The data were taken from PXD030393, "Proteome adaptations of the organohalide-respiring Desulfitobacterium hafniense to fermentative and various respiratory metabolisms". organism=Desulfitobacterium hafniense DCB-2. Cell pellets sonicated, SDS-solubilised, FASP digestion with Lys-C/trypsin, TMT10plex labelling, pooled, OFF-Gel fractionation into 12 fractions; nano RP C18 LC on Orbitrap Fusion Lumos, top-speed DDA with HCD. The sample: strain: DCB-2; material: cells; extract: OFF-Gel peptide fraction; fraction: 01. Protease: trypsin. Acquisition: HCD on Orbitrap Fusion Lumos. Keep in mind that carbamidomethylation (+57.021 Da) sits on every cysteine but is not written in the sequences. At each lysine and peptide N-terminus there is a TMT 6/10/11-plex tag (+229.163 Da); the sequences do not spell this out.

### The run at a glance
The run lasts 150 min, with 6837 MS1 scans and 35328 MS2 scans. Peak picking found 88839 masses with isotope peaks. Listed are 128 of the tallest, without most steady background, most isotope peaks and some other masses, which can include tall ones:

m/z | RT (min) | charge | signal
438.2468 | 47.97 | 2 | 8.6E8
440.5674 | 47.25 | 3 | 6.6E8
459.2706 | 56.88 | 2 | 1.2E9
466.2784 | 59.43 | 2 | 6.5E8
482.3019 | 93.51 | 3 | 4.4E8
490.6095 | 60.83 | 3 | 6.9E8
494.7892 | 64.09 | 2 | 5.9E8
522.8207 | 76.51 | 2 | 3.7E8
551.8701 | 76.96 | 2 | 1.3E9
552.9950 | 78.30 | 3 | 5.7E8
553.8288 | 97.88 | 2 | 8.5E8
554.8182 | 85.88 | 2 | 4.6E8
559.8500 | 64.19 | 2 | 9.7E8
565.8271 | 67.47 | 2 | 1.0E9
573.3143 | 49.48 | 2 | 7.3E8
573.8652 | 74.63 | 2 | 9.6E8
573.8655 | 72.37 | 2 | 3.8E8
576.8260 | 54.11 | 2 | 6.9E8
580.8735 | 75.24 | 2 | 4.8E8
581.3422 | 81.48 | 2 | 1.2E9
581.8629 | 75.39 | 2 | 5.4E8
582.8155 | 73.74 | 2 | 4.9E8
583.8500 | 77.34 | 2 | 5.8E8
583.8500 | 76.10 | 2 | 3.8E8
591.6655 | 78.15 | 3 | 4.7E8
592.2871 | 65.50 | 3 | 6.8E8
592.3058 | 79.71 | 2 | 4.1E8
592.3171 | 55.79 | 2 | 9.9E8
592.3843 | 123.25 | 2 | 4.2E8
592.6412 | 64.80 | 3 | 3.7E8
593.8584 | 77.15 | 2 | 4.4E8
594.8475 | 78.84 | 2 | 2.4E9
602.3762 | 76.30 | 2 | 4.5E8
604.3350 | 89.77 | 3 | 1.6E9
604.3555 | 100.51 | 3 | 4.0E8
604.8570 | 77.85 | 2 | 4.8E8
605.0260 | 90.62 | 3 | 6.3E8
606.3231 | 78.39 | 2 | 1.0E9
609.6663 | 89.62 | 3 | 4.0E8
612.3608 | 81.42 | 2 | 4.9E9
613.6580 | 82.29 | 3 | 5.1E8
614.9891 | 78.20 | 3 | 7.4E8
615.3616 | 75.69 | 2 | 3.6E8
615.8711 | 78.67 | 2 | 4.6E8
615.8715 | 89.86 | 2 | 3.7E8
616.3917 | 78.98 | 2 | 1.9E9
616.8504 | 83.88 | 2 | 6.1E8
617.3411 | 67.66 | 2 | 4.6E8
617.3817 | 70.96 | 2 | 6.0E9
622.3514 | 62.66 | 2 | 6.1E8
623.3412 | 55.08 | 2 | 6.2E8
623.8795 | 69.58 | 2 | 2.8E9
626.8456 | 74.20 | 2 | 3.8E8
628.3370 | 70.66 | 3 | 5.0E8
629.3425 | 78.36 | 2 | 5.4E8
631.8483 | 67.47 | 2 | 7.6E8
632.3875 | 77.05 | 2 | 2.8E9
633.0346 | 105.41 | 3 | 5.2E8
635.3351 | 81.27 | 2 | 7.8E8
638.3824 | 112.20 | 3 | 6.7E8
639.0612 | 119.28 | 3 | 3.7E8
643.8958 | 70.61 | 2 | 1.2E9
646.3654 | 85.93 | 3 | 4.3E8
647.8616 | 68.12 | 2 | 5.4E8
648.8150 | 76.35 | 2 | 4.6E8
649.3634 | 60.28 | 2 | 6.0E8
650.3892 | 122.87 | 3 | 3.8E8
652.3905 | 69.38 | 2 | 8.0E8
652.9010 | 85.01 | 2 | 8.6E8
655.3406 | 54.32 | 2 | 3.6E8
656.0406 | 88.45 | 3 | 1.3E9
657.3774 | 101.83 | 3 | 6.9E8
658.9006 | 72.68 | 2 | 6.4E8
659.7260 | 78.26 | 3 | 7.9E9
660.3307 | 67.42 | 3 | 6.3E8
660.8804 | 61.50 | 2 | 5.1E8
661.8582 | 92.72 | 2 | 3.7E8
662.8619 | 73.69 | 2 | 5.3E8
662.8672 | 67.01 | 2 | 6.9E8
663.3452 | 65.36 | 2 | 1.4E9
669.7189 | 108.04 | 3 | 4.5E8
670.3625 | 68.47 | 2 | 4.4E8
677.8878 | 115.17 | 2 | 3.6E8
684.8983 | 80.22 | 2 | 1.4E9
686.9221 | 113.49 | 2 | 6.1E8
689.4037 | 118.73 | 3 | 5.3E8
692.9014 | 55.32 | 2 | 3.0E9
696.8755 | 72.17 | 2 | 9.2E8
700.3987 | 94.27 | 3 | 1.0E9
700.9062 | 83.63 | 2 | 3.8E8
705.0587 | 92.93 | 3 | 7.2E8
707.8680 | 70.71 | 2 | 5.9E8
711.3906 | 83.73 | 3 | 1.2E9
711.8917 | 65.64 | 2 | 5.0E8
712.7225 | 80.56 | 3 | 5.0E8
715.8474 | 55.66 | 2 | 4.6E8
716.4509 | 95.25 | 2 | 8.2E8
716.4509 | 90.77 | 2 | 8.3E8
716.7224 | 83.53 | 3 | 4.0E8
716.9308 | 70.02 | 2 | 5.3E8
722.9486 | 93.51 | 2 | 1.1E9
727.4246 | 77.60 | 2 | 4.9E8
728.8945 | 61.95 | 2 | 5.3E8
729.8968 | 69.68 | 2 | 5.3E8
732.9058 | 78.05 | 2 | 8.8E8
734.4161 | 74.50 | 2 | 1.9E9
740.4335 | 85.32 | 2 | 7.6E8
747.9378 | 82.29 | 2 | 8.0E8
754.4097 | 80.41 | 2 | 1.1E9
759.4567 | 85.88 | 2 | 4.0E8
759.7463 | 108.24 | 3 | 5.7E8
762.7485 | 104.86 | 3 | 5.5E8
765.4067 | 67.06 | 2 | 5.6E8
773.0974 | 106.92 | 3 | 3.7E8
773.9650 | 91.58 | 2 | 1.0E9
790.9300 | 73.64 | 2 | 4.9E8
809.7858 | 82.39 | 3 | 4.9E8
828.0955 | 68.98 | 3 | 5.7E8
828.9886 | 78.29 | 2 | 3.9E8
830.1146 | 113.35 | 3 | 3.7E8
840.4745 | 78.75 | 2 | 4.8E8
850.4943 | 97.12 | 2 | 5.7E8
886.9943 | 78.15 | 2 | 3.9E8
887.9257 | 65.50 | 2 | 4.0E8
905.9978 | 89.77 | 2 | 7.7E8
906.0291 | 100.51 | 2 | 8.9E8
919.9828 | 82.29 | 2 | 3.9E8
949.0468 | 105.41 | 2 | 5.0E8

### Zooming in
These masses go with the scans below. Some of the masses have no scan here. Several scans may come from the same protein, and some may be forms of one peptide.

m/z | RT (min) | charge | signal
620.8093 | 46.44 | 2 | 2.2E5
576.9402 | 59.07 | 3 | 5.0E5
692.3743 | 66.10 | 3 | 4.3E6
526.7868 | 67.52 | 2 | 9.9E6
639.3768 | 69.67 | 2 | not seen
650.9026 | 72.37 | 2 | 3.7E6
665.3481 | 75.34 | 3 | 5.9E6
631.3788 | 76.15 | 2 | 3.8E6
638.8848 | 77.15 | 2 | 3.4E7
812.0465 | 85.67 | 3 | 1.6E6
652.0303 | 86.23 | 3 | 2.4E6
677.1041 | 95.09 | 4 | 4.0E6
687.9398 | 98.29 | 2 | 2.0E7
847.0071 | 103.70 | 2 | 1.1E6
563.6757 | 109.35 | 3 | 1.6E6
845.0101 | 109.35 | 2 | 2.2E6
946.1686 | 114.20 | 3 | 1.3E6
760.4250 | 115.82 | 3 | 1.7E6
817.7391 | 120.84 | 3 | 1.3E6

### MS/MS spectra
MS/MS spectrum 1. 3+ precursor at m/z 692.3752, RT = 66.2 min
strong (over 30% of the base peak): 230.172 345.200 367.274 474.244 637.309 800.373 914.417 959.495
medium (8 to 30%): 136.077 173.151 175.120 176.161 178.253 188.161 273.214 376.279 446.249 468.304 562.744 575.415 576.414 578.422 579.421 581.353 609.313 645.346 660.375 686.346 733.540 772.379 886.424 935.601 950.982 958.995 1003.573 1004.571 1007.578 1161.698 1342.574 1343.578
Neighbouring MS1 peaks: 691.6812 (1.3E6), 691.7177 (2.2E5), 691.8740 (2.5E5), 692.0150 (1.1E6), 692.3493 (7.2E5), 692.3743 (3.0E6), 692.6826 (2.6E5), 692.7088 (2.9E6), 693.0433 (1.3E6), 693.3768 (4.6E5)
Matched peaks: 376.279 (y_1); 733.540 (y_2); 367.274 (y_2^2); 935.601 (y_4); 468.304 (y_4^2); 1161.698 (y_6); 581.353 (y_6^2); 345.200 (b_1); 474.244 (b_2); 637.309 (b_3); 800.373 (b_4); 914.417 (b_5); 1342.574 (b_9); 446.249 (a_2); 609.313 (a_3); 772.379 (a_4); 886.424 (a_5); 136.077 (immonium Y); 230.172 (intact tag); 1343.578 (b_9 isotope)
First choice: DEYYNPESDKK
ID confidence: 0.99
From: Replicative DNA helicase (Dhaf_4929, B8G0I7)

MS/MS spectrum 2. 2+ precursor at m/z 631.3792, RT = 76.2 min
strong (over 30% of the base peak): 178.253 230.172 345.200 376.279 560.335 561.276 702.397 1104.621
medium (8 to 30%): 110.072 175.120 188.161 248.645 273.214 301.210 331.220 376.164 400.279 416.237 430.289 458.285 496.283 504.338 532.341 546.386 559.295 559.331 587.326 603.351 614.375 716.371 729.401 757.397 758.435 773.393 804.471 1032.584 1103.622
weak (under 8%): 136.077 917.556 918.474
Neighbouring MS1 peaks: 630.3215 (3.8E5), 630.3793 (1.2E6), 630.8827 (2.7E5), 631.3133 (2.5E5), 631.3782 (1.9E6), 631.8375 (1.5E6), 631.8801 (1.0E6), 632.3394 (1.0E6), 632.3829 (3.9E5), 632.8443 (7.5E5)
Matched peaks: 376.279 (y_1); 546.386 (y_3); 804.471 (y_5); 917.556 (y_6); 345.200 (b_1); 458.285 (b_2); 587.326 (b_3); 716.371 (b_4); 773.393 (b_5); 430.289 (a_2); 559.331 (a_3); 230.172 (intact tag)
First choice: DLEEGLK
ID confidence: 0.98
From: NADH dehydrogenase (Ubiquinone) 30 kDa subunit (Dhaf_4284, B8FUL9)

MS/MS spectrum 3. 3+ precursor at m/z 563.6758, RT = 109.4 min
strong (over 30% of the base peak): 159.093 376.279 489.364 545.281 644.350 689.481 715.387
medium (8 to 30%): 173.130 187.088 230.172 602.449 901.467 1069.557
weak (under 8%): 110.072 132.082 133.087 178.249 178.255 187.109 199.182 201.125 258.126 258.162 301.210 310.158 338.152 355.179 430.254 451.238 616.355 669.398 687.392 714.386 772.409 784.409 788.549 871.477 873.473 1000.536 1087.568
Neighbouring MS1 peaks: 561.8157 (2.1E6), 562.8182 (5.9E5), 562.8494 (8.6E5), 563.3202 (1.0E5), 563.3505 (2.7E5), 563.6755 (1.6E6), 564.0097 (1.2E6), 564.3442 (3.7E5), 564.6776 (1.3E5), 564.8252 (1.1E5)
Matched peaks: 376.279 (y_1); 489.364 (y_2); 602.449 (y_3); 689.481 (y_4); 788.549 (y_5); 301.210 (b_1); 430.254 (b_2); 545.281 (b_3); 644.350 (b_4); 715.387 (b_5); 901.467 (b_6); 1000.536 (b_7); 1087.568 (b_8); 1069.557 (b_8-18); 616.355 (a_4); 687.392 (a_5); 873.473 (a_6); 173.130 (internal SI-28); 187.109 (internal VS); 201.125 (internal SI); 258.126 (internal AW); 159.093 (immonium W); 230.172 (intact tag)
First choice: AEDVAWVSIIK
ID confidence: 0.99
From: a variant or close relative of Cobalt-precorrin-5B C(1)-methyltransferase (cbiD, Q24Q31)

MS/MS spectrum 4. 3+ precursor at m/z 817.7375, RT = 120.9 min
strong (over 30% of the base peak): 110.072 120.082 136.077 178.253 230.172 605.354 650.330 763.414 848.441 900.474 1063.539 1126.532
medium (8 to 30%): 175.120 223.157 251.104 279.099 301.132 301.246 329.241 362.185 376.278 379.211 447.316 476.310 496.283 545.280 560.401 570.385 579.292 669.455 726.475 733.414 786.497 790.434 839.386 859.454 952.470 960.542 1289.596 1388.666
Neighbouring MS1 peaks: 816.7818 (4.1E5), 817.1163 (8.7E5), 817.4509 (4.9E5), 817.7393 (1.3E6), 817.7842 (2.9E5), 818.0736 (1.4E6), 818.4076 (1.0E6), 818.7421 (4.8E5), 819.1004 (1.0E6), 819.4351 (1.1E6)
Matched peaks: 175.120 (y_1); 379.211 (y_3); 579.292 (y_5); 650.330 (y_6); 763.414 (y_7); 900.474 (y_8); 1063.539 (y_9); 329.241 (b_1); 476.310 (b_2); 605.354 (b_3); 733.414 (b_4); 848.441 (b_5); 1126.532 (b_7); 1289.596 (b_8); 1388.666 (b_9); 362.185 (y_3-17); 301.246 (a_1); 251.104 (internal DY-28); 279.099 (internal DY); 301.132 (internal YH); 110.072 (immonium H); 120.082 (immonium F); 136.077 (immonium Y); 230.172 (intact tag)
First choice: VFEQDYDYVYHLAAEFGR
ID confidence: 0.99
From: NAD-dependent epimerase/dehydratase (Dhaf_0893, B8FY69)

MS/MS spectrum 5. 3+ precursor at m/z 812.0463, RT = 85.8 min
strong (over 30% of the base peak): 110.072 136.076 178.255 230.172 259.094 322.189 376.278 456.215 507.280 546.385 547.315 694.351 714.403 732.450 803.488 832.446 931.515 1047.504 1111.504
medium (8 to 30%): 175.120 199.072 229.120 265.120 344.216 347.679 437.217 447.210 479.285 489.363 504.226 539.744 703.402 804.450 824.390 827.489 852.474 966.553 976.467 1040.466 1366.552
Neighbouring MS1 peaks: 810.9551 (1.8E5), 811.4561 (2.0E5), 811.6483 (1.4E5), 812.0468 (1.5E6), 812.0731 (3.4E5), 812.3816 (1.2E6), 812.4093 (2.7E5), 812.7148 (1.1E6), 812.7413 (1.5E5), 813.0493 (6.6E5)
Matched peaks: 175.120 (y_1); 322.189 (y_2); 437.217 (y_3); 1366.552 (y_10); 344.216 (b_1); 507.280 (b_2); 703.402 (b_4); 832.446 (b_5); 931.515 (b_6); 479.285 (a_2); 804.450 (a_5); 110.072 (immonium H); 136.076 (immonium Y); 230.172 (intact tag)
First choice: NYPVEVHTYEEYEDDFR
ID confidence: 0.99
From: Nitrate reductase gamma subunit (Dhaf_0256, B8G0Q5)

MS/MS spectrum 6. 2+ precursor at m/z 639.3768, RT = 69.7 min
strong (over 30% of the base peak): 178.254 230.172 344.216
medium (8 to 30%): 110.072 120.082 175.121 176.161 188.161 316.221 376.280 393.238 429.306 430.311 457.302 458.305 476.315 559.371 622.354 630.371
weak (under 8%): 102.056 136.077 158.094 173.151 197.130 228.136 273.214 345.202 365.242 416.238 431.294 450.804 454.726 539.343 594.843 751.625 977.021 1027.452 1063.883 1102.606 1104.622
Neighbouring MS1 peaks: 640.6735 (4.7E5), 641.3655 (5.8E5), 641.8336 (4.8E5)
Matched peaks: none made
First choice: unassigned

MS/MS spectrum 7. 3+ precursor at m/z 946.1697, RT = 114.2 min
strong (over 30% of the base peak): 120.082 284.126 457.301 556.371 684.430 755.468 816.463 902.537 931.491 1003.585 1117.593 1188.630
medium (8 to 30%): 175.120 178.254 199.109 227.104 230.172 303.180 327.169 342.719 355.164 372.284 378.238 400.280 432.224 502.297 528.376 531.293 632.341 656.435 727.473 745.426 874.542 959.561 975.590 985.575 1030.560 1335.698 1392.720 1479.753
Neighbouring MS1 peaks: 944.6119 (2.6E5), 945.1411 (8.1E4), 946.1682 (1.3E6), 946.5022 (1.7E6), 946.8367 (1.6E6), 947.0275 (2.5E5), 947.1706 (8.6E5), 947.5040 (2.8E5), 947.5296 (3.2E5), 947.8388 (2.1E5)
Matched peaks: 175.120 (y_1); 303.180 (y_3); 432.224 (y_4); 531.293 (y_5); 632.341 (y_6); 745.426 (y_7); 816.463 (y_8); 931.491 (y_9); 1030.560 (y_10); 1117.593 (y_11); 1188.630 (y_12); 1335.698 (y_13); 1392.720 (y_14); 1479.753 (y_15); 400.280 (b_2); 457.301 (b_3); 556.371 (b_4); 684.430 (b_5); 755.468 (b_6); 902.537 (b_7); 1003.585 (b_8); 985.575 (b_8-18); 372.284 (a_2); 528.376 (a_4); 656.435 (a_5); 727.473 (a_6); 874.542 (a_7); 975.590 (a_8); 199.109 (internal TP); 227.104 (internal PE); 284.126 (internal PEG); 355.164 (internal PEGA); 120.082 (immonium F); 230.172 (intact tag)
First choice: GIGVQAFTPEGASGFASVDALTVEAGR
ID confidence: 0.99
From: Peptidase U62 modulator of DNA gyrase (Dhaf_4088, B8FT81)

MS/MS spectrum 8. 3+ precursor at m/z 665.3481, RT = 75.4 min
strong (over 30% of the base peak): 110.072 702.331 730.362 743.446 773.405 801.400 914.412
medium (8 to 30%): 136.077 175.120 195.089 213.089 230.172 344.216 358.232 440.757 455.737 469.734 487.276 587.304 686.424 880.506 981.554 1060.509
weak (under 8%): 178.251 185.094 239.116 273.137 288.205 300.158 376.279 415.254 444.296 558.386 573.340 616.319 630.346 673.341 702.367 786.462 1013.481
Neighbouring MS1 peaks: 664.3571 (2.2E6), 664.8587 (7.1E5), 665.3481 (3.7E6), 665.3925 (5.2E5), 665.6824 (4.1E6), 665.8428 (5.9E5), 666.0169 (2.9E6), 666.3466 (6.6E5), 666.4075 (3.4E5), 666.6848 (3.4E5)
Matched peaks: 175.120 (y_1); 444.296 (y_4); 573.340 (y_5); 686.424 (y_6); 743.446 (y_7); 880.506 (y_8); 440.757 (y_8^2); 981.554 (y_9); 344.216 (b_1); 415.254 (b_2); 587.304 (b_4); 702.331 (b_5); 914.412 (b_7); 1013.481 (b_8); 185.094 (internal DP-28); 195.089 (internal HG); 213.089 (internal DP); 239.116 (internal TH); 300.158 (internal GLE); 110.072 (immonium H); 230.172 (intact tag)
First choice: NAGDDPDVTHGLEVVAR
ID confidence: 0.99
From: Cobalt-precorrin-5B C(1)-methyltransferase (cbiD, Q24Q31)

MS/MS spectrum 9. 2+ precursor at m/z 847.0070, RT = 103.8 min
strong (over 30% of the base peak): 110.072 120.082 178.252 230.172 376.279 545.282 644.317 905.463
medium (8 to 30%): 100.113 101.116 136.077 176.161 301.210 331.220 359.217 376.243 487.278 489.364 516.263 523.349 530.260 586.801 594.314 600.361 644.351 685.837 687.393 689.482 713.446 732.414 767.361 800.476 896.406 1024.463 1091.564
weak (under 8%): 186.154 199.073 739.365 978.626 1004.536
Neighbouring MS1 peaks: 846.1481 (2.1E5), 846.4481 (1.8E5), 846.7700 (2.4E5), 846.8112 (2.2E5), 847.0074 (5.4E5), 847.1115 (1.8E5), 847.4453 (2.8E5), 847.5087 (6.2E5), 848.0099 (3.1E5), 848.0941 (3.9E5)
Relative to scan 3, this peptide measures about 3.99 Da heavier. Recurring here: scan 3's b_1, b_3, b_4, y_1, y_2 and y_4. Moved by the same mass: scan 3's b_6 to 905.463, b_7 to 1004.536, b_8 to 1091.564.
Matched peaks: 376.279 (y_1); 489.364 (y_2); 689.482 (y_4); 978.626 (y_6); 301.210 (b_1); 545.282 (b_3); 644.351 (b_4); 905.463 (b_6); 1004.536 (b_7); 1091.564 (b_8); 230.172 (intact tag)
First choice: AEDVAW(+3.99)VSIIK
ID confidence: 0.90
From: a variant or close relative of Cobalt-precorrin-5B C(1)-methyltransferase (cbiD, Q24Q31)

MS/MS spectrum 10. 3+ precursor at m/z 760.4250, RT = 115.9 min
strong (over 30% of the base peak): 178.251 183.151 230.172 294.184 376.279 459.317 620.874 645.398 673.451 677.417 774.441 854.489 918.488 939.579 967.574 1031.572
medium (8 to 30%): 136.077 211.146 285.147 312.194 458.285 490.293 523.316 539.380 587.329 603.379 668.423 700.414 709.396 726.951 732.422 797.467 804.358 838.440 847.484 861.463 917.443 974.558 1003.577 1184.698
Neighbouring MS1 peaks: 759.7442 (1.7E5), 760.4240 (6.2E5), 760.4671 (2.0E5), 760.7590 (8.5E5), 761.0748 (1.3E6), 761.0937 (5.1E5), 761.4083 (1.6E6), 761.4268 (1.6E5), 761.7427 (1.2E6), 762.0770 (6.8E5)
Matched peaks: 376.279 (y_1); 523.316 (y_2); 709.396 (y_3); 838.440 (y_4); 490.293 (b_2); 603.379 (b_3); 732.422 (b_4); 861.463 (b_5); 918.488 (b_6); 1031.572 (b_7); 459.317 (y_2-64); 645.398 (y_3-64); 774.441 (y_4-64); 974.558 (y_6-64); 1184.698 (y_8-64); 539.380 (b_3-64); 668.423 (b_4-64); 797.467 (b_5-64); 854.489 (b_6-64); 967.574 (b_7-64); 1003.577 (a_7); 294.184 (internal PIT-18); 312.194 (internal PIT); 230.172 (intact tag)
First choice: M(+15.99)LLEEGIPITVEWM(+15.99)K
ID confidence: 0.99
From: NAD-dependent epimerase/dehydratase (Dhaf_0893, B8FY69)

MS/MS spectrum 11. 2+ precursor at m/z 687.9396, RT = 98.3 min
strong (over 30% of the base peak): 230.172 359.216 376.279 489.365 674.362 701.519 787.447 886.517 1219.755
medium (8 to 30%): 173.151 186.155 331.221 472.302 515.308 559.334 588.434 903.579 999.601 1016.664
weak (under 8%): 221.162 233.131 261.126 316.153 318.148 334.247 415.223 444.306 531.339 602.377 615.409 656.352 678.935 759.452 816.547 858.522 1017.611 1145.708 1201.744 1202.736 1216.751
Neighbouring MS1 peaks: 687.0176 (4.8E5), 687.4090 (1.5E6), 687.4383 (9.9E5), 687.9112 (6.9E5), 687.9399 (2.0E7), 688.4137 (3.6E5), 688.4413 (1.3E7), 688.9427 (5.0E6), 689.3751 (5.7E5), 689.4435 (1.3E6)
Matched peaks: 376.279 (y_1); 489.365 (y_2); 588.434 (y_3); 701.519 (y_4); 816.547 (y_5); 903.579 (y_6); 1016.664 (y_7); 359.216 (b_1); 472.302 (b_2); 559.334 (b_3); 674.362 (b_4); 787.447 (b_5); 886.517 (b_6); 999.601 (b_7); 656.352 (b_4-18); 331.221 (a_1); 444.306 (a_2); 531.339 (a_3); 759.452 (a_5); 858.522 (a_6); 678.935 (p-18^2); 316.153 (internal LSD); 415.223 (internal SDLV); 230.172 (intact tag)
First choice: ELSDLVLK
ID confidence: 0.99
From: NAD-dependent epimerase/dehydratase (Dhaf_0893, B8FY69)

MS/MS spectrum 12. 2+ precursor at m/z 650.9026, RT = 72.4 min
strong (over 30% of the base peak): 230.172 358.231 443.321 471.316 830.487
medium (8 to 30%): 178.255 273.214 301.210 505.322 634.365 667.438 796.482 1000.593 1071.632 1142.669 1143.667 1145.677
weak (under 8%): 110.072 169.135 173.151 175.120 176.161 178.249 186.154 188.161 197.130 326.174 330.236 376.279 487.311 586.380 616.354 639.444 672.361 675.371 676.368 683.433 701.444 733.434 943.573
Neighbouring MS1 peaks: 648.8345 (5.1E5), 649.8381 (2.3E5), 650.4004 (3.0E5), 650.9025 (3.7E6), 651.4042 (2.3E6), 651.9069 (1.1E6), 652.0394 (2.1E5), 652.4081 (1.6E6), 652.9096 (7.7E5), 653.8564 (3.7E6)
Matched peaks: 505.322 (y_2); 634.365 (y_3); 733.434 (y_4); 830.487 (y_5); 943.573 (y_6); 1000.593 (y_7); 301.210 (b_1); 358.231 (b_2); 471.316 (b_3); 667.438 (b_5); 796.482 (b_6); 487.311 (y_2-18); 616.354 (y_3-18); 273.214 (a_1); 330.236 (a_2); 443.321 (a_3); 639.444 (a_5); 169.135 (internal PV-28); 197.130 (internal PV); 326.174 (internal PVE); 586.380 (internal VEK); 683.433 (internal PVEK); 230.172 (intact tag)
First choice: AGIPVEKE
ID confidence: 0.99
From: Nitrate reductase gamma subunit (Dhaf_0256, B8G0Q5)

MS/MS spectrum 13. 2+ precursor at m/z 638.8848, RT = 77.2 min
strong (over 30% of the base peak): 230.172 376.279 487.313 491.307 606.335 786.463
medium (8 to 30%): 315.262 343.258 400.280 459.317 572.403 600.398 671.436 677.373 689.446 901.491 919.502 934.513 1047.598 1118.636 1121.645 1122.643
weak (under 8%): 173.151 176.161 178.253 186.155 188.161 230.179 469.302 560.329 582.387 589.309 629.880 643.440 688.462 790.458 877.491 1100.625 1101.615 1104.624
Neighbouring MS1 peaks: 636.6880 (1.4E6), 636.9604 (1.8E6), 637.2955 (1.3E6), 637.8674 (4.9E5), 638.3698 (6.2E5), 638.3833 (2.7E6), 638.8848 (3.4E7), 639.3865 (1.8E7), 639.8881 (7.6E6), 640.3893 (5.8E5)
Matched peaks: 376.279 (y_1); 491.307 (y_2); 677.373 (y_4); 790.458 (y_5); 877.491 (y_6); 934.513 (y_7); 343.258 (b_1); 400.280 (b_2); 487.313 (b_3); 600.398 (b_4); 786.463 (b_6); 901.491 (b_7); 469.302 (b_3-18); 582.387 (b_4-18); 315.262 (a_1); 459.317 (a_3); 572.403 (a_4); 629.880 (p-18^2); 230.172 (intact tag)
First choice: LGSLEGDK
ID confidence: 0.70

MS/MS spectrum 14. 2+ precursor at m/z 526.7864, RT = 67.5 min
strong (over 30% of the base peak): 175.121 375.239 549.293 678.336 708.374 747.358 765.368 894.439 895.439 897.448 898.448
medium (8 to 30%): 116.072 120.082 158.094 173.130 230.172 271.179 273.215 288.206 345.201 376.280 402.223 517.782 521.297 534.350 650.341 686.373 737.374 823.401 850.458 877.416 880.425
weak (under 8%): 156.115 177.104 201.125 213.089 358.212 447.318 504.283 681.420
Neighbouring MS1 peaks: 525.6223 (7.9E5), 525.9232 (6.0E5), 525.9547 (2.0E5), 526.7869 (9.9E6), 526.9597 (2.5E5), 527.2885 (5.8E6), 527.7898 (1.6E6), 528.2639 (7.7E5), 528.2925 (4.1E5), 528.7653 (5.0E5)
Matched peaks: 175.121 (y_1); 288.206 (y_2); 375.239 (y_3); 504.283 (y_4); 708.374 (y_6); 345.201 (b_1); 402.223 (b_2); 549.293 (b_3); 678.336 (b_4); 765.368 (b_5); 158.094 (y_1-17); 271.179 (y_2-17); 358.212 (y_3-17); 747.358 (b_5-18); 521.297 (a_3); 650.341 (a_4); 737.374 (a_5); 517.782 (p-18^2); 173.130 (internal SI-28); 201.125 (internal SI); 120.082 (immonium F); 230.172 (intact tag)
First choice: DGFESIR
ID confidence: 0.99
From: Replicative DNA helicase (Dhaf_4929, B8G0I7)

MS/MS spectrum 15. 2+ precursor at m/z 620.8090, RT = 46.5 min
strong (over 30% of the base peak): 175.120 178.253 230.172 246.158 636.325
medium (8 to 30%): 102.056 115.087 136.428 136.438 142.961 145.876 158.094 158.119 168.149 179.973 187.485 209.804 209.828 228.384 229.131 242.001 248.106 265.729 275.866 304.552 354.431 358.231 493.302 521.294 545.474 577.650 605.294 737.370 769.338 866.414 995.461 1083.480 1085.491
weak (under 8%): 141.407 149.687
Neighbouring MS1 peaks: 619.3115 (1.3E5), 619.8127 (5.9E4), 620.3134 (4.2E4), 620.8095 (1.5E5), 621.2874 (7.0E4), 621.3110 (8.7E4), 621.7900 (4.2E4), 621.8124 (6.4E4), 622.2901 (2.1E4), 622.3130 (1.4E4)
Matched peaks: 175.120 (y_1); 246.158 (y_2); 605.294 (y_5); 358.231 (b_1); 521.294 (b_2); 636.325 (b_3); 737.370 (b_4); 866.414 (b_5); 995.461 (b_6); 158.094 (y_1-17); 229.131 (y_2-17); 493.302 (a_2); 102.056 (immonium E); 230.172 (intact tag)
First choice: QYDTEEAR
ID confidence: 0.99
From: Peptidase M56 BlaR1 (Dhaf_3222, B8G1I8)

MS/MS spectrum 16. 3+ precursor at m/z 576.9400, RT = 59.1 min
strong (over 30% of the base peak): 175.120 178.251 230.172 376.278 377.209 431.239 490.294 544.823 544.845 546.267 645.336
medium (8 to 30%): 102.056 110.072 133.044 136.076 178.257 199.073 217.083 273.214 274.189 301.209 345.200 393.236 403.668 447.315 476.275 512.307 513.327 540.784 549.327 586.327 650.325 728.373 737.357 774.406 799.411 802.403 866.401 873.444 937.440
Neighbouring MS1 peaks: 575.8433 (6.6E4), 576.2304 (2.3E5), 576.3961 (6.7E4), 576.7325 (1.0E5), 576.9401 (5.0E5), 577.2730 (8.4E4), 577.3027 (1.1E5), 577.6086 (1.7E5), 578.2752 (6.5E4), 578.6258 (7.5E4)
Matched peaks: 175.120 (y_1); 431.239 (y_3); 546.267 (y_4); 645.336 (y_5); 377.209 (b_1); 490.294 (b_2); 650.325 (b_3); 737.357 (b_4); 866.401 (b_5); 937.440 (b_6); 728.373 (y_6-64); 799.411 (y_7-64); 586.327 (b_3-64); 802.403 (b_5-64); 873.444 (b_6-64); 102.056 (immonium E); 133.044 (immonium C(cam)); 230.172 (intact tag)
First choice: M(+15.99)LCSEAM(+15.99)VDQQR
ID confidence: 0.99
From: Replicative DNA helicase (Dhaf_4929, B8G0I7)

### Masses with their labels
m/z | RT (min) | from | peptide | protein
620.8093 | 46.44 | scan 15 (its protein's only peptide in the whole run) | QYDTEEAR | Peptidase M56 BlaR1 (B8G1I8) (rests on one peptide)
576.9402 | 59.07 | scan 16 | M(+15.99)LCSEAM(+15.99)VDQQR | Replicative DNA helicase (B8G0I7)
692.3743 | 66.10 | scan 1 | DEYYNPESDKK | Replicative DNA helicase (B8G0I7)
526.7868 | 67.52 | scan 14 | DGFESIR | Replicative DNA helicase (B8G0I7)
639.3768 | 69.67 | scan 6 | unassigned | -
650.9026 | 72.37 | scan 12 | AGIPVEKE | Nitrate reductase gamma subunit (B8G0Q5)
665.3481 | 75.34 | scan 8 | NAGDDPDVTHGLEVVAR | cbiD
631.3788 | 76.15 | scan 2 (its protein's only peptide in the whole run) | DLEEGLK | NADH dehydrogenase (Ubiquinone) 30 kDa subunit (B8FUL9) (rests on one peptide)
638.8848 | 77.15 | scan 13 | LGSLEGDK (uncertain) | -
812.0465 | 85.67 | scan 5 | NYPVEVHTYEEYEDDFR | Nitrate reductase gamma subunit (B8G0Q5)
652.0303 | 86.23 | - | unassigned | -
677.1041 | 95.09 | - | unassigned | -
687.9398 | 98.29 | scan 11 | ELSDLVLK | NAD-dependent epimerase/dehydratase (B8FY69)
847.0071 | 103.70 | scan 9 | AEDVAW(+3.99)VSIIK | a variant or close relative of cbiD
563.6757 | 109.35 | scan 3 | AEDVAWVSIIK | a variant or close relative of cbiD
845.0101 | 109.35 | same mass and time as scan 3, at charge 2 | AEDVAWVSIIK | a variant or close relative of cbiD
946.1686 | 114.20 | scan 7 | GIGVQAFTPEGASGFASVDALTVEAGR | Peptidase U62 modulator of DNA gyrase (B8FT81)
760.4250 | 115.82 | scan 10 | M(+15.99)LLEEGIPITVEWM(+15.99)K | NAD-dependent epimerase/dehydratase (B8FY69)
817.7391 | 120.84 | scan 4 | VFEQDYDYVYHLAAEFGR | NAD-dependent epimerase/dehydratase (B8FY69)

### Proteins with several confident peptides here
- Scans 1, 14 and 16: 3 peptides of Replicative DNA helicase (Dhaf_4929, B8G0I7). These scans cover residues 154-160, 248-259 and 395-405 of its 444 residues.
- Scans 3, 8 and 9: 2 peptides of Cobalt-precorrin-5B C(1)-methyltransferase (cbiD, Q24Q31) or of its close relatives.
- Scans 4, 10 and 11: 3 peptides of NAD-dependent epimerase/dehydratase (Dhaf_0893, B8FY69). These scans cover residues 55-72, 239-246 and 285-299 of its 306 residues.
- Scans 5 and 12: 2 peptides of Nitrate reductase gamma subunit (Dhaf_0256, B8G0Q5). These scans cover residues 304-320 and 326-333 of its 333 residues.